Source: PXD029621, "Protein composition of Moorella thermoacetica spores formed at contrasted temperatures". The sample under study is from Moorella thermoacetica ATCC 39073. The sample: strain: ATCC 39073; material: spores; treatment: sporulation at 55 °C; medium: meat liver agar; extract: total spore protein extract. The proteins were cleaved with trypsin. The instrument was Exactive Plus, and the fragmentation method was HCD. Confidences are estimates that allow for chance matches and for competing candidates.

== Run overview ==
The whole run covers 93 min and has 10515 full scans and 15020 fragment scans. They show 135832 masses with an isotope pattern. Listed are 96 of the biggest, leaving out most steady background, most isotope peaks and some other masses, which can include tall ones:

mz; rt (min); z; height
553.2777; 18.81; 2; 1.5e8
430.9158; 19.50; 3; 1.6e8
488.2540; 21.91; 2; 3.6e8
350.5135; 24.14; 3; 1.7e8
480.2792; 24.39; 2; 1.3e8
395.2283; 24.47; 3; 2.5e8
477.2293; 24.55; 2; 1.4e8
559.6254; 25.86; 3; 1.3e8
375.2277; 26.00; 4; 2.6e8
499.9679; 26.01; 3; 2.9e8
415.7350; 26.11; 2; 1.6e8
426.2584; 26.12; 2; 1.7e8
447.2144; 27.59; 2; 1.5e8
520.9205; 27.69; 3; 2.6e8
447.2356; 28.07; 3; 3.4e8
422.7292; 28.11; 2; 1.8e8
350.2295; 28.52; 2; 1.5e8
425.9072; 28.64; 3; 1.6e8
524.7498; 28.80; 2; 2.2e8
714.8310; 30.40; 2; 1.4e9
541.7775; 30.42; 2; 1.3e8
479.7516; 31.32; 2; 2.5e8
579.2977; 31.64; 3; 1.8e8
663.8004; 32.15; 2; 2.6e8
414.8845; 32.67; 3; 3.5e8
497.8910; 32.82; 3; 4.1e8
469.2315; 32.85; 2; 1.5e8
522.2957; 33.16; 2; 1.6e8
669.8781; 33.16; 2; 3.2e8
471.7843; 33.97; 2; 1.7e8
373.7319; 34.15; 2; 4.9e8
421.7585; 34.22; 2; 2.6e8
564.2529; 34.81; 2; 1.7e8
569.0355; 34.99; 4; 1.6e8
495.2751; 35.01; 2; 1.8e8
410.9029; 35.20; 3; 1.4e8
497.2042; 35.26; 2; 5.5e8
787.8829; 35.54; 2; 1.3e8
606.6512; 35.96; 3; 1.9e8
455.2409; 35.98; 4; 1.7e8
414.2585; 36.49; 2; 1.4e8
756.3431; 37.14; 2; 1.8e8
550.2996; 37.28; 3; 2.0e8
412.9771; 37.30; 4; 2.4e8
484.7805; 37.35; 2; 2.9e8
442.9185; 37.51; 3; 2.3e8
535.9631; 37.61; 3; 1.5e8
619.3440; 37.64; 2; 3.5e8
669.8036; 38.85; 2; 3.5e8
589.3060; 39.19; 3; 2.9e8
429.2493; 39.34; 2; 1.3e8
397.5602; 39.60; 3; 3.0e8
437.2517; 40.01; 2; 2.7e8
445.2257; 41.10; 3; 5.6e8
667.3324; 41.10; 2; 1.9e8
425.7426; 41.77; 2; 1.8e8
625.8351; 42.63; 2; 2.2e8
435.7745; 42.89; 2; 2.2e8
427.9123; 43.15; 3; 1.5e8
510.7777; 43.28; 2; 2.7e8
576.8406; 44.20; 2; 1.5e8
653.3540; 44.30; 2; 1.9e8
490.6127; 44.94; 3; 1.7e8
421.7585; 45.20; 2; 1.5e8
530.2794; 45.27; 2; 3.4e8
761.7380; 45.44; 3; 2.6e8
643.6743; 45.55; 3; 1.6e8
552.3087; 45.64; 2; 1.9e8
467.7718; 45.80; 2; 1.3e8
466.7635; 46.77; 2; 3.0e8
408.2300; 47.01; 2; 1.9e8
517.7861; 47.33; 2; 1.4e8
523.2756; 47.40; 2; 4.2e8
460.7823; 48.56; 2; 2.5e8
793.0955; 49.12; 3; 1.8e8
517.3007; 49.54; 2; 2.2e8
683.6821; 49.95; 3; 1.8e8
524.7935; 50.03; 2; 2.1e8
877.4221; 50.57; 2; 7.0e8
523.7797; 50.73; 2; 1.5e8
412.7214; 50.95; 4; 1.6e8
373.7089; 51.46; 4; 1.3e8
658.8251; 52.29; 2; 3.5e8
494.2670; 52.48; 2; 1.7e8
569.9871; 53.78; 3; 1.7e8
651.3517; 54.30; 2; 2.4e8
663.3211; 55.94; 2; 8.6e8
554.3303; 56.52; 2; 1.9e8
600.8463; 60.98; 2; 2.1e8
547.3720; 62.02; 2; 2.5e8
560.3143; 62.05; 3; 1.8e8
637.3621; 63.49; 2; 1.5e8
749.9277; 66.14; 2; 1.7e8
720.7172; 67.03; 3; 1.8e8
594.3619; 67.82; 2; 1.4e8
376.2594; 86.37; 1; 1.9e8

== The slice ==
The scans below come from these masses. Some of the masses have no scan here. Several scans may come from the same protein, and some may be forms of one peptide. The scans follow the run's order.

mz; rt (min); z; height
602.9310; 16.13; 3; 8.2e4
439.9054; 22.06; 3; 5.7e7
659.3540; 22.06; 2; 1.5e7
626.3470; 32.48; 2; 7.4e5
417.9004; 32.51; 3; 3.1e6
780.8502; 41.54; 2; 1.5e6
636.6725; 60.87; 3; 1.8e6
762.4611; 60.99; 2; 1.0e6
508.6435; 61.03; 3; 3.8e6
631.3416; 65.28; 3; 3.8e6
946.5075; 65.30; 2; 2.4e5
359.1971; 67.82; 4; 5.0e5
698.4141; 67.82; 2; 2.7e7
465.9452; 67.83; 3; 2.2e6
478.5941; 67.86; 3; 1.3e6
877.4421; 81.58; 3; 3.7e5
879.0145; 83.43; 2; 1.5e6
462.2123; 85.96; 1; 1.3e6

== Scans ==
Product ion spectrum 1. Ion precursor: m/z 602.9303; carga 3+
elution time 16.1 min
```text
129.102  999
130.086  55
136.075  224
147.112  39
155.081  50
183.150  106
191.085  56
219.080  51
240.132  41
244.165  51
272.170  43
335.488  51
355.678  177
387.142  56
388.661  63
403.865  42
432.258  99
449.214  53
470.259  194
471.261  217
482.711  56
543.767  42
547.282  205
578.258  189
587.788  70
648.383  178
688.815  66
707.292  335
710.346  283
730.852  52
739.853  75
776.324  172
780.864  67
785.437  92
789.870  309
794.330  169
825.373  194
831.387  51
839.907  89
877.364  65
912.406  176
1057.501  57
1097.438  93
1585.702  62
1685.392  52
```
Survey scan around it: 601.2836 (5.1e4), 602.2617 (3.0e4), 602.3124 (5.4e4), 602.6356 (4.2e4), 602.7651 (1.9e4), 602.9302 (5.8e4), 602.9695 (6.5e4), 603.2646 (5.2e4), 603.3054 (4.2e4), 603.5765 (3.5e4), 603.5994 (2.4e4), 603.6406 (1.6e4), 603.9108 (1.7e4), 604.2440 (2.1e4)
Peaks accounted for:
  147.11 y1
  432.26 y3
  547.28 y4
  710.35 y5
  355.68 y5++
  825.37 y6
  912.41 y7
  449.21 b3
  578.26 b4
  707.29 b5
  794.33 b6
  1097.44 b9
  129.10 y1-H2O
  130.09 y1-NH3
  776.32 b6-H2O
  388.66 b6-H2O++
  877.36 b7-H2O
  136.08 Y immonium
Peptide matches:
- REYEESTSDYDREK [0.99]

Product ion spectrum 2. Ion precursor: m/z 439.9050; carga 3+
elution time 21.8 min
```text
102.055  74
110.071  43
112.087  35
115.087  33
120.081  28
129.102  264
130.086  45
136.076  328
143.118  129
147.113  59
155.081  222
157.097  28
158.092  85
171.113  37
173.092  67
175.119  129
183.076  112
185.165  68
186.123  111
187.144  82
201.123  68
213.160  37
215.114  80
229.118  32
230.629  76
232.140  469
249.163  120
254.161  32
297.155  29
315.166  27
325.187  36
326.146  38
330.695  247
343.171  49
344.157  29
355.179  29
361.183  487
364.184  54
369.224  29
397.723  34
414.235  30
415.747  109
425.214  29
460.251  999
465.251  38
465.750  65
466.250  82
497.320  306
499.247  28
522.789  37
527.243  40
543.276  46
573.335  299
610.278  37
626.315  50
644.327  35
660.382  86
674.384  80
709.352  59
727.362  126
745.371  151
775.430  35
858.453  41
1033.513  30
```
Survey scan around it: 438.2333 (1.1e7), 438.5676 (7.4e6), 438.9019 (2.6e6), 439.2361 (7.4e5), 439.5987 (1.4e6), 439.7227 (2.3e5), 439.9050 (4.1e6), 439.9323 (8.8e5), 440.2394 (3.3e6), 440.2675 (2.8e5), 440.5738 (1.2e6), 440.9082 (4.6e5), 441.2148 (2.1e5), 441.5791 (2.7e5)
Peaks accounted for:
  175.12 y1
  232.14 y2
  361.18 y3
  460.25 y4
  230.63 y4++
  573.34 y5
  674.38 y6
  775.43 y7
  1033.51 y9
  157.10 b2
  414.24 b4
  543.28 b5
  644.33 b6
  745.37 b7
  858.45 b8
  158.09 y1-NH3
  215.11 y2-NH3
  343.17 y3-H2O
  344.16 y3-NH3
  626.32 b6-H2O
  727.36 b7-H2O
  364.18 b7-H2O++
  129.10 a2
  185.17 IV-CO internal
  186.12 GK internal
  201.12 VE-CO internal
  213.16 IV internal
  229.12 VE internal
  297.16 GKE-H2O internal
  315.17 GKE internal
  102.06 E immonium
  112.09 R-NH3 immonium
Peptide matches:
- VGKEETTIVEGR [0.99]

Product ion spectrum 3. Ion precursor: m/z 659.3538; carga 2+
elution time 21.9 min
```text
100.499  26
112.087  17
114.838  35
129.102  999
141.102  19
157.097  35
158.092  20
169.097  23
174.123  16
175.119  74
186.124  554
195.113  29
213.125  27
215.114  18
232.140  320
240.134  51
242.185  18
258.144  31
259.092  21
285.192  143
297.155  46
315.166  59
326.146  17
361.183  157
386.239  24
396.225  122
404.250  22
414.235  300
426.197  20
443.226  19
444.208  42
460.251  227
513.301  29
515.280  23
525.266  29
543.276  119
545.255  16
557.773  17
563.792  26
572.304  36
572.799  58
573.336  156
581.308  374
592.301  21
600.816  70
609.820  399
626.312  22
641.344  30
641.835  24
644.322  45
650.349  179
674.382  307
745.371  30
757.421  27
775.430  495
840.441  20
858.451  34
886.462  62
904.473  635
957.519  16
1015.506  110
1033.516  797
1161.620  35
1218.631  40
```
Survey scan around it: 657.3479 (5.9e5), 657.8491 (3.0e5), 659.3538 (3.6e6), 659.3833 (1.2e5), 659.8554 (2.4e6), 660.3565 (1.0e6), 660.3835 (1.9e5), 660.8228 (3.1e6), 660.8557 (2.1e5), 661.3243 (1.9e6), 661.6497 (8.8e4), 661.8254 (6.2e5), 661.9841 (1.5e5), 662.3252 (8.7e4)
The same neutral mass as scan 2, in a different charge state and at about the same time. The peaks in common include scan 2's y1, y2, y3, y4, y5, y6, y7 and y9.
Peaks accounted for:
  175.12 y1
  232.14 y2
  361.18 y3
  460.25 y4
  573.34 y5
  674.38 y6
  775.43 y7
  904.47 y8
  1033.52 y9
  1161.62 y10
  581.31 y10++
  1218.63 y11
  609.82 y11++
  157.10 b2
  285.19 b3
  414.24 b4
  543.28 b5
  644.32 b6
  745.37 b7
  858.45 b8
  957.52 b9
  158.09 y1-NH3
  215.11 y2-NH3
  443.23 y4-NH3
  757.42 y7-H2O
  886.46 y8-H2O
  1015.51 y9-H2O
  572.80 y10-NH3++
  600.82 y11-H2O++
  396.23 b4-H2O
  525.27 b5-H2O
  626.31 b6-H2O
  840.44 b8-H2O
  129.10 a2
  386.24 a4
  515.28 a5
  650.35 precursor-H2O++
  186.12 GK internal
  240.13 KE-H2O internal
  258.14 KE internal
  259.09 EE internal
  297.16 GKE-H2O internal
  315.17 GKE internal
  444.21 GKEE internal
  112.09 R-NH3 immonium
Peptide matches:
- VGKEETTIVEGR [0.99]

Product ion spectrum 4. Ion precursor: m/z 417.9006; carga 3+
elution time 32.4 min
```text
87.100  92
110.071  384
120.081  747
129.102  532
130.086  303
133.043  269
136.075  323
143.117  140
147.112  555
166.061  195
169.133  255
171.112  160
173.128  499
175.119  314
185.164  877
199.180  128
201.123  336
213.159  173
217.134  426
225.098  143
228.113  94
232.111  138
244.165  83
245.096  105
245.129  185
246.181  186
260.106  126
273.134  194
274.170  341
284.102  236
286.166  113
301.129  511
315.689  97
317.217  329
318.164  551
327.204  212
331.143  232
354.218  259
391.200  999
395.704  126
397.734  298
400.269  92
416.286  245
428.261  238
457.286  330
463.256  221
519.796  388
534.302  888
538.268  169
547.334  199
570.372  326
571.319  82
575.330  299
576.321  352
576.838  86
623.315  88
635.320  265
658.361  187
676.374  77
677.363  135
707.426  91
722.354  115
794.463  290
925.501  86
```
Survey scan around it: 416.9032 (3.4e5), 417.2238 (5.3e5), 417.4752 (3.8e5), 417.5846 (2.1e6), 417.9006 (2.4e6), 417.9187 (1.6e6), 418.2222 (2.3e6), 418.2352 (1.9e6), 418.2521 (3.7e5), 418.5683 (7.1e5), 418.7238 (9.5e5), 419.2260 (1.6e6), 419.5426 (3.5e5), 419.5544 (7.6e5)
Peaks accounted for:
  147.11 y1
  246.18 y2
  317.22 y3
  416.29 y4
  576.32 y5
  677.36 y6
  428.26 b4
  575.33 b5
  676.37 b6
  129.10 y1-H2O
  130.09 y1-NH3
  658.36 b6-H2O
  547.33 a5
  331.14 C[Carbamidomethyl]VA internal
  120.08 F immonium
  133.04 C(cam) immonium
Peptide matches:
- IRGTFTC[Carbamidomethyl]VAVK [0.99]
Likely interfering peptide: VILMSHLGRPK (3+), giving b2 213.16, y2 244.17, y3 400.27, b4 457.29, y5 570.37, y6 707.43, b7 794.46, y8 925.50

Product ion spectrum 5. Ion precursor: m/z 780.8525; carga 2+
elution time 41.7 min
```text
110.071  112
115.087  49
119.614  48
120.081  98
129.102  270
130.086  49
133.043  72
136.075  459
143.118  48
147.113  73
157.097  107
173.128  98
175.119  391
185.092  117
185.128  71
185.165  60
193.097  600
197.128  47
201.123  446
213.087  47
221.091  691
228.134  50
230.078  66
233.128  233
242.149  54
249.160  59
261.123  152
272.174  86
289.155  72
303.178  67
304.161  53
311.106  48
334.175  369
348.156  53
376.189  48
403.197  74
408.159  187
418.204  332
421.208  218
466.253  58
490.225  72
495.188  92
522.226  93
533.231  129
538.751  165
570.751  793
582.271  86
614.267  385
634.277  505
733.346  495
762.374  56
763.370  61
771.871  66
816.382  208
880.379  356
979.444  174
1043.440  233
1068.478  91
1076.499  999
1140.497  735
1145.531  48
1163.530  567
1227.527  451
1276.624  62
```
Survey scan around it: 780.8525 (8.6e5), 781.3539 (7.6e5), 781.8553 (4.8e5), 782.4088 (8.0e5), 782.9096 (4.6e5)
Peaks accounted for:
  175.12 y1
  304.16 y2
  418.20 y3
  533.23 y4
  634.28 y5
  733.35 y6
  880.38 y7
  1043.44 y8
  522.23 y8++
  1140.50 y9
  570.75 y9++
  1227.53 y10
  614.27 y10++
  221.09 b2
  334.18 b3
  421.21 b4
  816.38 y7-CH4SO
  979.44 y8-CH4SO
  490.23 y8-CH4SO++
  1076.50 y9-CH4SO
  538.75 y9-CH4SO++
  1163.53 y10-CH4SO
  582.27 y10-CH4SO++
  403.20 b4-H2O
  193.10 a2
  157.10 SP-CO internal
  173.13 IS-CO internal
  185.09 SP internal
  201.12 IS internal
  230.08 DN internal
  233.13 PY-CO internal
  261.12 PY internal
  311.11 YM[Oxidation] internal
  348.16 SPY internal
  408.16 PYM[Oxidation] internal
  495.19 SPYM[Oxidation] internal
  136.08 Y immonium
Peptide matches:
- GYISPYM[Oxidation]VTDNER [0.99]

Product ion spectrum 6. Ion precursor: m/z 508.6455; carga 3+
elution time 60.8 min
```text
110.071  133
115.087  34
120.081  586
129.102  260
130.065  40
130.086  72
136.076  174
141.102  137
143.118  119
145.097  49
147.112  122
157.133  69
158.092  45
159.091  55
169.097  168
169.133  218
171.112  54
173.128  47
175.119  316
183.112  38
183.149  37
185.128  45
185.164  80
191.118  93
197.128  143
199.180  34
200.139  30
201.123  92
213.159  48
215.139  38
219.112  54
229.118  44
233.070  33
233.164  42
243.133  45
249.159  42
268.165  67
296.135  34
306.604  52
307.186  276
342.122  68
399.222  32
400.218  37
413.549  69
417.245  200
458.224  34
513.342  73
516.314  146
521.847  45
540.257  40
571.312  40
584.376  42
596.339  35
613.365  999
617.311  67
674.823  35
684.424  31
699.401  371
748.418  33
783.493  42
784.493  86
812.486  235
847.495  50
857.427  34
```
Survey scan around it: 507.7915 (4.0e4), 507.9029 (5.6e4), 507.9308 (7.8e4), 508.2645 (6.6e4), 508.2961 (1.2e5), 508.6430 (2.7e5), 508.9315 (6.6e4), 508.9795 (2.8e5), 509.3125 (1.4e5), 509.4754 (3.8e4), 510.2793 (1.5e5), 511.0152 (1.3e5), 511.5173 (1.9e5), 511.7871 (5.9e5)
Peaks accounted for:
  175.12 y1
  417.25 y3
  516.31 y4
  613.37 y5
  307.19 y5++
  513.34 b5
  584.38 b6
  699.40 b7
  812.49 b8
  158.09 y1-NH3
  400.22 y3-NH3
  596.34 y5-NH3
  784.49 a8
  143.12 AV-CO internal
  169.13 VP-CO internal
  171.11 AV internal
  185.16 LV-CO internal
  197.13 VP internal
  201.12 DL-CO internal
  213.16 LV internal
  215.14 IT internal
  229.12 DL internal
  243.13 LE internal
  399.22 VADL internal
Peptide matches:
- KITAVADLVPVLER [0.99]

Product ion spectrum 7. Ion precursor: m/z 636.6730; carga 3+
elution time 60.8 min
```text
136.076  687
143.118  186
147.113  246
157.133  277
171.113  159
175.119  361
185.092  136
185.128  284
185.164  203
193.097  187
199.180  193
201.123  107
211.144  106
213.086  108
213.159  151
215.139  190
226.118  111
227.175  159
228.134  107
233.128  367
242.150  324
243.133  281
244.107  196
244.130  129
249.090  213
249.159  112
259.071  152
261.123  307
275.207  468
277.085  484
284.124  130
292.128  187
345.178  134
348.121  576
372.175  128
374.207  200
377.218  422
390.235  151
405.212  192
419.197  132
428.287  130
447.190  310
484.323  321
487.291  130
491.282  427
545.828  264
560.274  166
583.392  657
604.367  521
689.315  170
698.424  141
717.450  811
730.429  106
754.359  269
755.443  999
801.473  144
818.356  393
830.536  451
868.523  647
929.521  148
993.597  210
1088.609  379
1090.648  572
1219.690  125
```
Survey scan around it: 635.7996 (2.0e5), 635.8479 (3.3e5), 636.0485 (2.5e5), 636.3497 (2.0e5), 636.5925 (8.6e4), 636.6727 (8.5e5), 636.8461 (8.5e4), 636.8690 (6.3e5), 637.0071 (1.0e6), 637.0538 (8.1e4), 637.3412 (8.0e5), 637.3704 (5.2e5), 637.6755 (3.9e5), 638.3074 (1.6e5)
Peaks accounted for:
  147.11 y1
  275.21 y2
  390.24 y3
  491.28 y4
  604.37 y5
  717.45 y6
  830.54 y7
  993.60 y8
  1090.65 y9
  545.83 y9++
  1219.69 y10
  277.09 b2
  348.12 b3
  447.19 b4
  560.27 b5
  689.32 b6
  818.36 b7
  213.09 b2-CH4SO
  284.12 b3-CH4SO
  754.36 b7-CH4SO
  249.09 a2
  419.20 a4
  143.12 AV-CO internal
  171.11 AV internal
  185.16 VL-CO internal
  199.18 IL-CO internal
  213.16 VL internal
  215.14 IT internal
  227.18 IL internal
  233.13 PY-CO internal
  243.13 LE internal
  244.13 DK internal
  261.12 PY internal
  345.18 TDK internal
  372.18 LEE internal
  374.21 PYI internal
  487.29 PYIL internal
  136.08 Y immonium
Peptide matches:
- M[Oxidation]EAVLEEPYILITDKK [0.99]

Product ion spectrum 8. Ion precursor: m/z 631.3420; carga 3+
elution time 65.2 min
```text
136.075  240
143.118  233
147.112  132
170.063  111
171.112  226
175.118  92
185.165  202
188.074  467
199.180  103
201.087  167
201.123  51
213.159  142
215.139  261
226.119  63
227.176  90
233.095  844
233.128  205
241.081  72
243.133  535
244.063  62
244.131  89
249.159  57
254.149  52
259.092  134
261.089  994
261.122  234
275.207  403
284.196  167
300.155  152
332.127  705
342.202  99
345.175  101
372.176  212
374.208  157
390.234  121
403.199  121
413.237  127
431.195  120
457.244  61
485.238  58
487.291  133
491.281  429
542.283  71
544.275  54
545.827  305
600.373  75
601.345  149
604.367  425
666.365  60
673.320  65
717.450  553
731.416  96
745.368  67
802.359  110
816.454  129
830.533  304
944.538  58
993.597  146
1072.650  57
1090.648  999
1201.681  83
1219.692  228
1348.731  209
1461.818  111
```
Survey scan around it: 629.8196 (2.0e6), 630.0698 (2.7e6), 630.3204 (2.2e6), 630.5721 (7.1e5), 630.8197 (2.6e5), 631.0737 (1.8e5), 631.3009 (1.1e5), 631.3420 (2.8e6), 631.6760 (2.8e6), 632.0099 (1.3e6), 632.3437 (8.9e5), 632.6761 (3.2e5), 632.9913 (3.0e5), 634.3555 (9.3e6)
Relative to scan 7, this peptide measures about 15.99 Da lighter. Recurring here: scan 7's y4, y5, y6, y7, y8, y9, y9++ and y10. Moved by the same mass: that scan's b2 to 261.09, b3 to 332.13, b4 to 431.20, b5 to 544.28, b6 to 673.32.
Peaks accounted for:
  147.11 y1
  275.21 y2
  390.23 y3
  491.28 y4
  604.37 y5
  717.45 y6
  830.53 y7
  993.60 y8
  1090.65 y9
  545.83 y9++
  1219.69 y10
  1348.73 y11
  1461.82 y12
  731.42 y12++
  261.09 b2
  332.13 b3
  431.20 b4
  544.28 b5
  673.32 b6
  802.36 b7
  1201.68 y10-H2O
  601.35 y10-H2O++
  233.10 a2
  403.20 a4
  143.12 AV-CO internal
  171.11 AV internal
  185.17 VL-CO internal
  199.18 IL-CO internal
  201.09 EA internal
  213.16 VL internal
  215.14 IT internal
  227.18 IL internal
  233.13 PY-CO internal
  241.08 EE-H2O internal
  243.13 LE internal
  244.13 DK internal
  259.09 EE internal
  261.12 PY internal
  284.20 AVL internal
  300.16 EAV internal
  342.20 VLE internal
  345.18 TDK internal
  372.18 LEE internal
  374.21 PYI internal
  413.24 EAVL internal
  487.29 PYIL internal
  600.37 PYILI internal
  136.08 Y immonium
Peptide matches:
- MEAVLEEPYILITDKK [0.99]

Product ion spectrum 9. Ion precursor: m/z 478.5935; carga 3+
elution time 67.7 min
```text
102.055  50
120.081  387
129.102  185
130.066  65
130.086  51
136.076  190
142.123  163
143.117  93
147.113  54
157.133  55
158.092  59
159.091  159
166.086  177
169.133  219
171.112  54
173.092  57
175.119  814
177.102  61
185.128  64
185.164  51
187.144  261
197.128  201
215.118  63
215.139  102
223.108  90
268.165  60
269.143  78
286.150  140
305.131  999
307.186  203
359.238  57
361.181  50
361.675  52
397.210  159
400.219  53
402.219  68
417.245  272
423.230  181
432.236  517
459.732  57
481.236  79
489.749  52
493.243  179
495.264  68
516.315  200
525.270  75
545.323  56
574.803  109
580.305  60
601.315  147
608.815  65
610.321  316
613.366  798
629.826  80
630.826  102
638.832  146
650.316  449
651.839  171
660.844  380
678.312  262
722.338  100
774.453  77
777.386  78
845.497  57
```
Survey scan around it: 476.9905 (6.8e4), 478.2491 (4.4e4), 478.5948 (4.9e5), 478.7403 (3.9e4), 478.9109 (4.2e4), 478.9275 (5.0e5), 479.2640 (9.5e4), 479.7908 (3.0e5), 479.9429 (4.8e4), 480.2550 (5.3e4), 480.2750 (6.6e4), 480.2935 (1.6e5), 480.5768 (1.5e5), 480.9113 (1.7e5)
Relative to scan 6, this peptide measures about 90.16 Da lighter. The peaks in common include that scan's y1, y3, y4, y5 and y5++. Shifted by that mass: that scan's b8 to 722.34 (b7 here).
Peaks accounted for:
  175.12 y1
  417.25 y3
  516.32 y4
  613.37 y5
  307.19 y5++
  489.75 y8++
  525.27 y9++
  574.80 y10++
  610.32 y11++
  660.84 y12++
  215.14 b2
  722.34 b7
  158.09 y1-NH3
  286.15 y2-H2O
  400.22 y3-NH3
  481.24 y8-NH3++
  601.32 y11-H2O++
  651.84 y12-H2O++
  197.13 b2-H2O
  268.17 b3-H2O
  187.14 a2
  143.12 AV-CO internal
  171.11 AV internal
  173.09 TA internal
  102.06 E immonium
Peptide matches:
- ITAVADLVPVLER + a calcium ion in place of two protons (+37.947 Da) (site open) [0.90]

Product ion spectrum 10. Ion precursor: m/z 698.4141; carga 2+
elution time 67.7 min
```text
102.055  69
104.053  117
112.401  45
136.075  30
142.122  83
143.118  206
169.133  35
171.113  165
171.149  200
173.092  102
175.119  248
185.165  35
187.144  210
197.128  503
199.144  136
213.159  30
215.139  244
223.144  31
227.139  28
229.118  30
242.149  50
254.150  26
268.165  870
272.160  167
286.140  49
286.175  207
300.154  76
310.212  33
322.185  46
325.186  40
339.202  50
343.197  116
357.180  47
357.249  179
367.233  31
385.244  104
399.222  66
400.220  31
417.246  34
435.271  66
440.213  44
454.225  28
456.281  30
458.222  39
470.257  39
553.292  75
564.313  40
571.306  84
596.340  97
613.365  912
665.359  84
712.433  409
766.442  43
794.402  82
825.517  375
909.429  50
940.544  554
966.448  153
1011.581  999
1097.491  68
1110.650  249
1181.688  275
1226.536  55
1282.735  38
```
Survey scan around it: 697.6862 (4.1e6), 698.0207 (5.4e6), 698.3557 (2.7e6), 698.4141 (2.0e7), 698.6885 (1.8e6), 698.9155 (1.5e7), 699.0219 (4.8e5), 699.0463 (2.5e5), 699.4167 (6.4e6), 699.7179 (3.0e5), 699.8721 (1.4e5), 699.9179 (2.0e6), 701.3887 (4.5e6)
Compared with scan 9, this peptide measures about 37.95 Da lighter. The peaks in common include that scan's b2, y1, y3 and y5.
Peaks accounted for:
  175.12 y1
  417.25 y3
  613.37 y5
  712.43 y6
  825.52 y7
  940.54 y8
  1011.58 y9
  1110.65 y10
  1181.69 y11
  1282.74 y12
  215.14 b2
  286.18 b3
  385.24 b4
  456.28 b5
  571.31 b6
  400.22 y3-NH3
  596.34 y5-NH3
  197.13 b2-H2O
  268.17 b3-H2O
  367.23 b4-H2O
  553.29 b6-H2O
  187.14 a2
  357.25 a4
  143.12 AV-CO internal
  171.11 AV internal
  173.09 TA internal
  185.17 LV-CO internal
  213.16 LV internal
  229.12 DL internal
  242.15 AVA internal
  254.15 TAV-H2O internal
  272.16 TAV internal
  286.14 VAD internal
  300.15 ADL internal
  310.21 LVP internal
  343.20 TAVA internal
  399.22 VADL internal
  102.06 E immonium
Peptide matches:
- ITAVADLVPVLER [0.99]
Likely interfering peptide: VVLGAGPTAVEMGDETELFR (3+), giving b2 199.14, y2 322.19, y3 435.27, y4 564.31, y5 665.36, b9 766.44, y6 794.40, y7 909.43, y8 966.45, y9 1097.49, y10 1226.54

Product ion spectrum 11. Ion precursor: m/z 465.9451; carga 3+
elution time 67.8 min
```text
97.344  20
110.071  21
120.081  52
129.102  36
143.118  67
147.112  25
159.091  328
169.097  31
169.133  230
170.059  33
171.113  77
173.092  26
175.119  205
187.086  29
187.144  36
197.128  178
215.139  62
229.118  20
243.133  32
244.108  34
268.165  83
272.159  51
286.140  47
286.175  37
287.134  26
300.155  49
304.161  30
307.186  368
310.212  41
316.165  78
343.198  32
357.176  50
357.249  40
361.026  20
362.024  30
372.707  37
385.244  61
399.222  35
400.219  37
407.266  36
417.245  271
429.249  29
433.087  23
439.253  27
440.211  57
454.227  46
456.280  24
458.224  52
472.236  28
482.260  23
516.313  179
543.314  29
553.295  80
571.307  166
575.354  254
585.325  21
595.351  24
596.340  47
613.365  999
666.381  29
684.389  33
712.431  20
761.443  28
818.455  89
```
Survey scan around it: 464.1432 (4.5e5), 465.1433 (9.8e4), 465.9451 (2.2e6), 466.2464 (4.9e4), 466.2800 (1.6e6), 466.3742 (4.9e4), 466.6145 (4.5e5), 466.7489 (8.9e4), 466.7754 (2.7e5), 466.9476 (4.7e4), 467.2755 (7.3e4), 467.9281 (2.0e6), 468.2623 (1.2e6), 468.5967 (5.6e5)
The same neutral mass as scan 10, in a different charge state and at about the same time. The peaks in common include scan 10's b3, b4, b5, b6, y1, y3, y5 and y6.
Peaks accounted for:
  175.12 y1
  304.16 y2
  417.25 y3
  516.31 y4
  613.37 y5
  307.19 y5++
  712.43 y6
  215.14 b2
  286.18 b3
  385.24 b4
  456.28 b5
  571.31 b6
  684.39 b7
  287.13 y2-NH3
  400.22 y3-NH3
  595.35 y5-H2O
  596.34 y5-NH3
  197.13 b2-H2O
  268.17 b3-H2O
  553.30 b6-H2O
  666.38 b7-H2O
  187.14 a2
  357.25 a4
  543.31 a6
  143.12 AV-CO internal
  171.11 AV internal
  173.09 TA internal
  229.12 DL internal
  243.13 LE internal
  272.16 TAV internal
  286.14 VAD internal
  300.16 ADL internal
  310.21 LVP internal
  343.20 TAVA internal
  357.18 AVAD internal
  399.22 VADL internal
  439.25 PVLE internal
Peptide matches:
- ITAVADLVPVLER [0.99]

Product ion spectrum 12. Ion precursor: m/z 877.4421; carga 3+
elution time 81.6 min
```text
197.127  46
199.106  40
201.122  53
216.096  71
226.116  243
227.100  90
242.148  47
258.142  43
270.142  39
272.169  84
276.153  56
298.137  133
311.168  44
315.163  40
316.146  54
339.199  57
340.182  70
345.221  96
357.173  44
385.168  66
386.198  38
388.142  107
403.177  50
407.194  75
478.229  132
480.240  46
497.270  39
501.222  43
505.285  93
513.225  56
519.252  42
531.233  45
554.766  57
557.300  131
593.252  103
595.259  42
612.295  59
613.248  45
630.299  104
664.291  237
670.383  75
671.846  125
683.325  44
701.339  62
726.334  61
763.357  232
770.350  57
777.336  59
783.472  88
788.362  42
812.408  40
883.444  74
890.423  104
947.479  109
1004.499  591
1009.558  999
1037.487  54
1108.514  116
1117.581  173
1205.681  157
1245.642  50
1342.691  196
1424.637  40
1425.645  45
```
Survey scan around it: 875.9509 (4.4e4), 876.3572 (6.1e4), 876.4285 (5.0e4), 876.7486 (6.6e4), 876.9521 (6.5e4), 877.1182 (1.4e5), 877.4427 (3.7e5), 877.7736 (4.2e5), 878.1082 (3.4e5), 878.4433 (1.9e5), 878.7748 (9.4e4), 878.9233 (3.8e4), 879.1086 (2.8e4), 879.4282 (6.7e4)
Peaks accounted for:
  276.15 y2
  407.19 y3
  478.23 y4
  593.25 y5
  664.29 y6
  763.36 y7
  947.48 y9
  1004.50 y10
  1117.58 y11
  1245.64 y12
  1342.69 y13
  671.85 y13++
  316.15 b3
  403.18 b4
  531.23 b5
  630.30 b6
  701.34 b7
  788.36 b8
  258.14 y2-H2O
  298.14 b3-H2O
  385.17 b4-H2O
  513.23 b5-H2O
  612.30 b6-H2O
  683.33 b7-H2O
  770.35 b8-H2O
  883.44 b9-H2O
  201.12 SI internal
  216.10 SQ internal
  226.12 PQ internal
  242.15 QI internal
  315.16 SQV internal
  339.20 PQI internal
  357.17 VADA internal
  386.20 SQVA internal
  388.14 SAND internal
Peptide matches:
- DSISQVASISANDPQIGALVADAMEK [0.90]

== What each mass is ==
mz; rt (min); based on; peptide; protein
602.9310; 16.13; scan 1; REYEESTSDYDREK; groEL2
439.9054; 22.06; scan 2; VGKEETTIVEGR; groEL2
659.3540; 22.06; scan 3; VGKEETTIVEGR; groEL2
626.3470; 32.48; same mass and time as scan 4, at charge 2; IRGTFTC[Carbamidomethyl]VAVK; groEL2
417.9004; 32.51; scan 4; IRGTFTC[Carbamidomethyl]VAVK; groEL2
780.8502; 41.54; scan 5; GYISPYM[Oxidation]VTDNER; groEL2
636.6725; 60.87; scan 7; M[Oxidation]EAVLEEPYILITDKK; groEL2
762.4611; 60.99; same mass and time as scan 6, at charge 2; KITAVADLVPVLER; groEL2
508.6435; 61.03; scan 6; KITAVADLVPVLER; groEL2
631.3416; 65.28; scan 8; MEAVLEEPYILITDKK; groEL2
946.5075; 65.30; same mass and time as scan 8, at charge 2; MEAVLEEPYILITDKK; groEL2
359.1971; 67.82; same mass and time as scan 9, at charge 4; ITAVADLVPVLER, carrying a calcium ion in place of two protons (+37.947 Da) at an undetermined site; groEL2
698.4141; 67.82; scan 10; ITAVADLVPVLER; groEL2
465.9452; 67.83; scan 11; ITAVADLVPVLER; groEL2
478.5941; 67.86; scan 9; ITAVADLVPVLER + a calcium ion in place of two protons (+37.947 Da) (site open); groEL2
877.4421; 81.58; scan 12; DSISQVASISANDPQIGALVADAMEK; groEL2
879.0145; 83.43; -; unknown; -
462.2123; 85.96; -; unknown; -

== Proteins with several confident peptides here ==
- Scans 1, 2, 3, 4, 5, 6, 7, 8, 9, 10, 11 and 12: 8 peptides of Chaperonin GroEL 2 (groEL2, Q2RGL8). These scans cover residues 141-166, 196-237, 265-275, 323-334 and 349-362 of its 536 residues.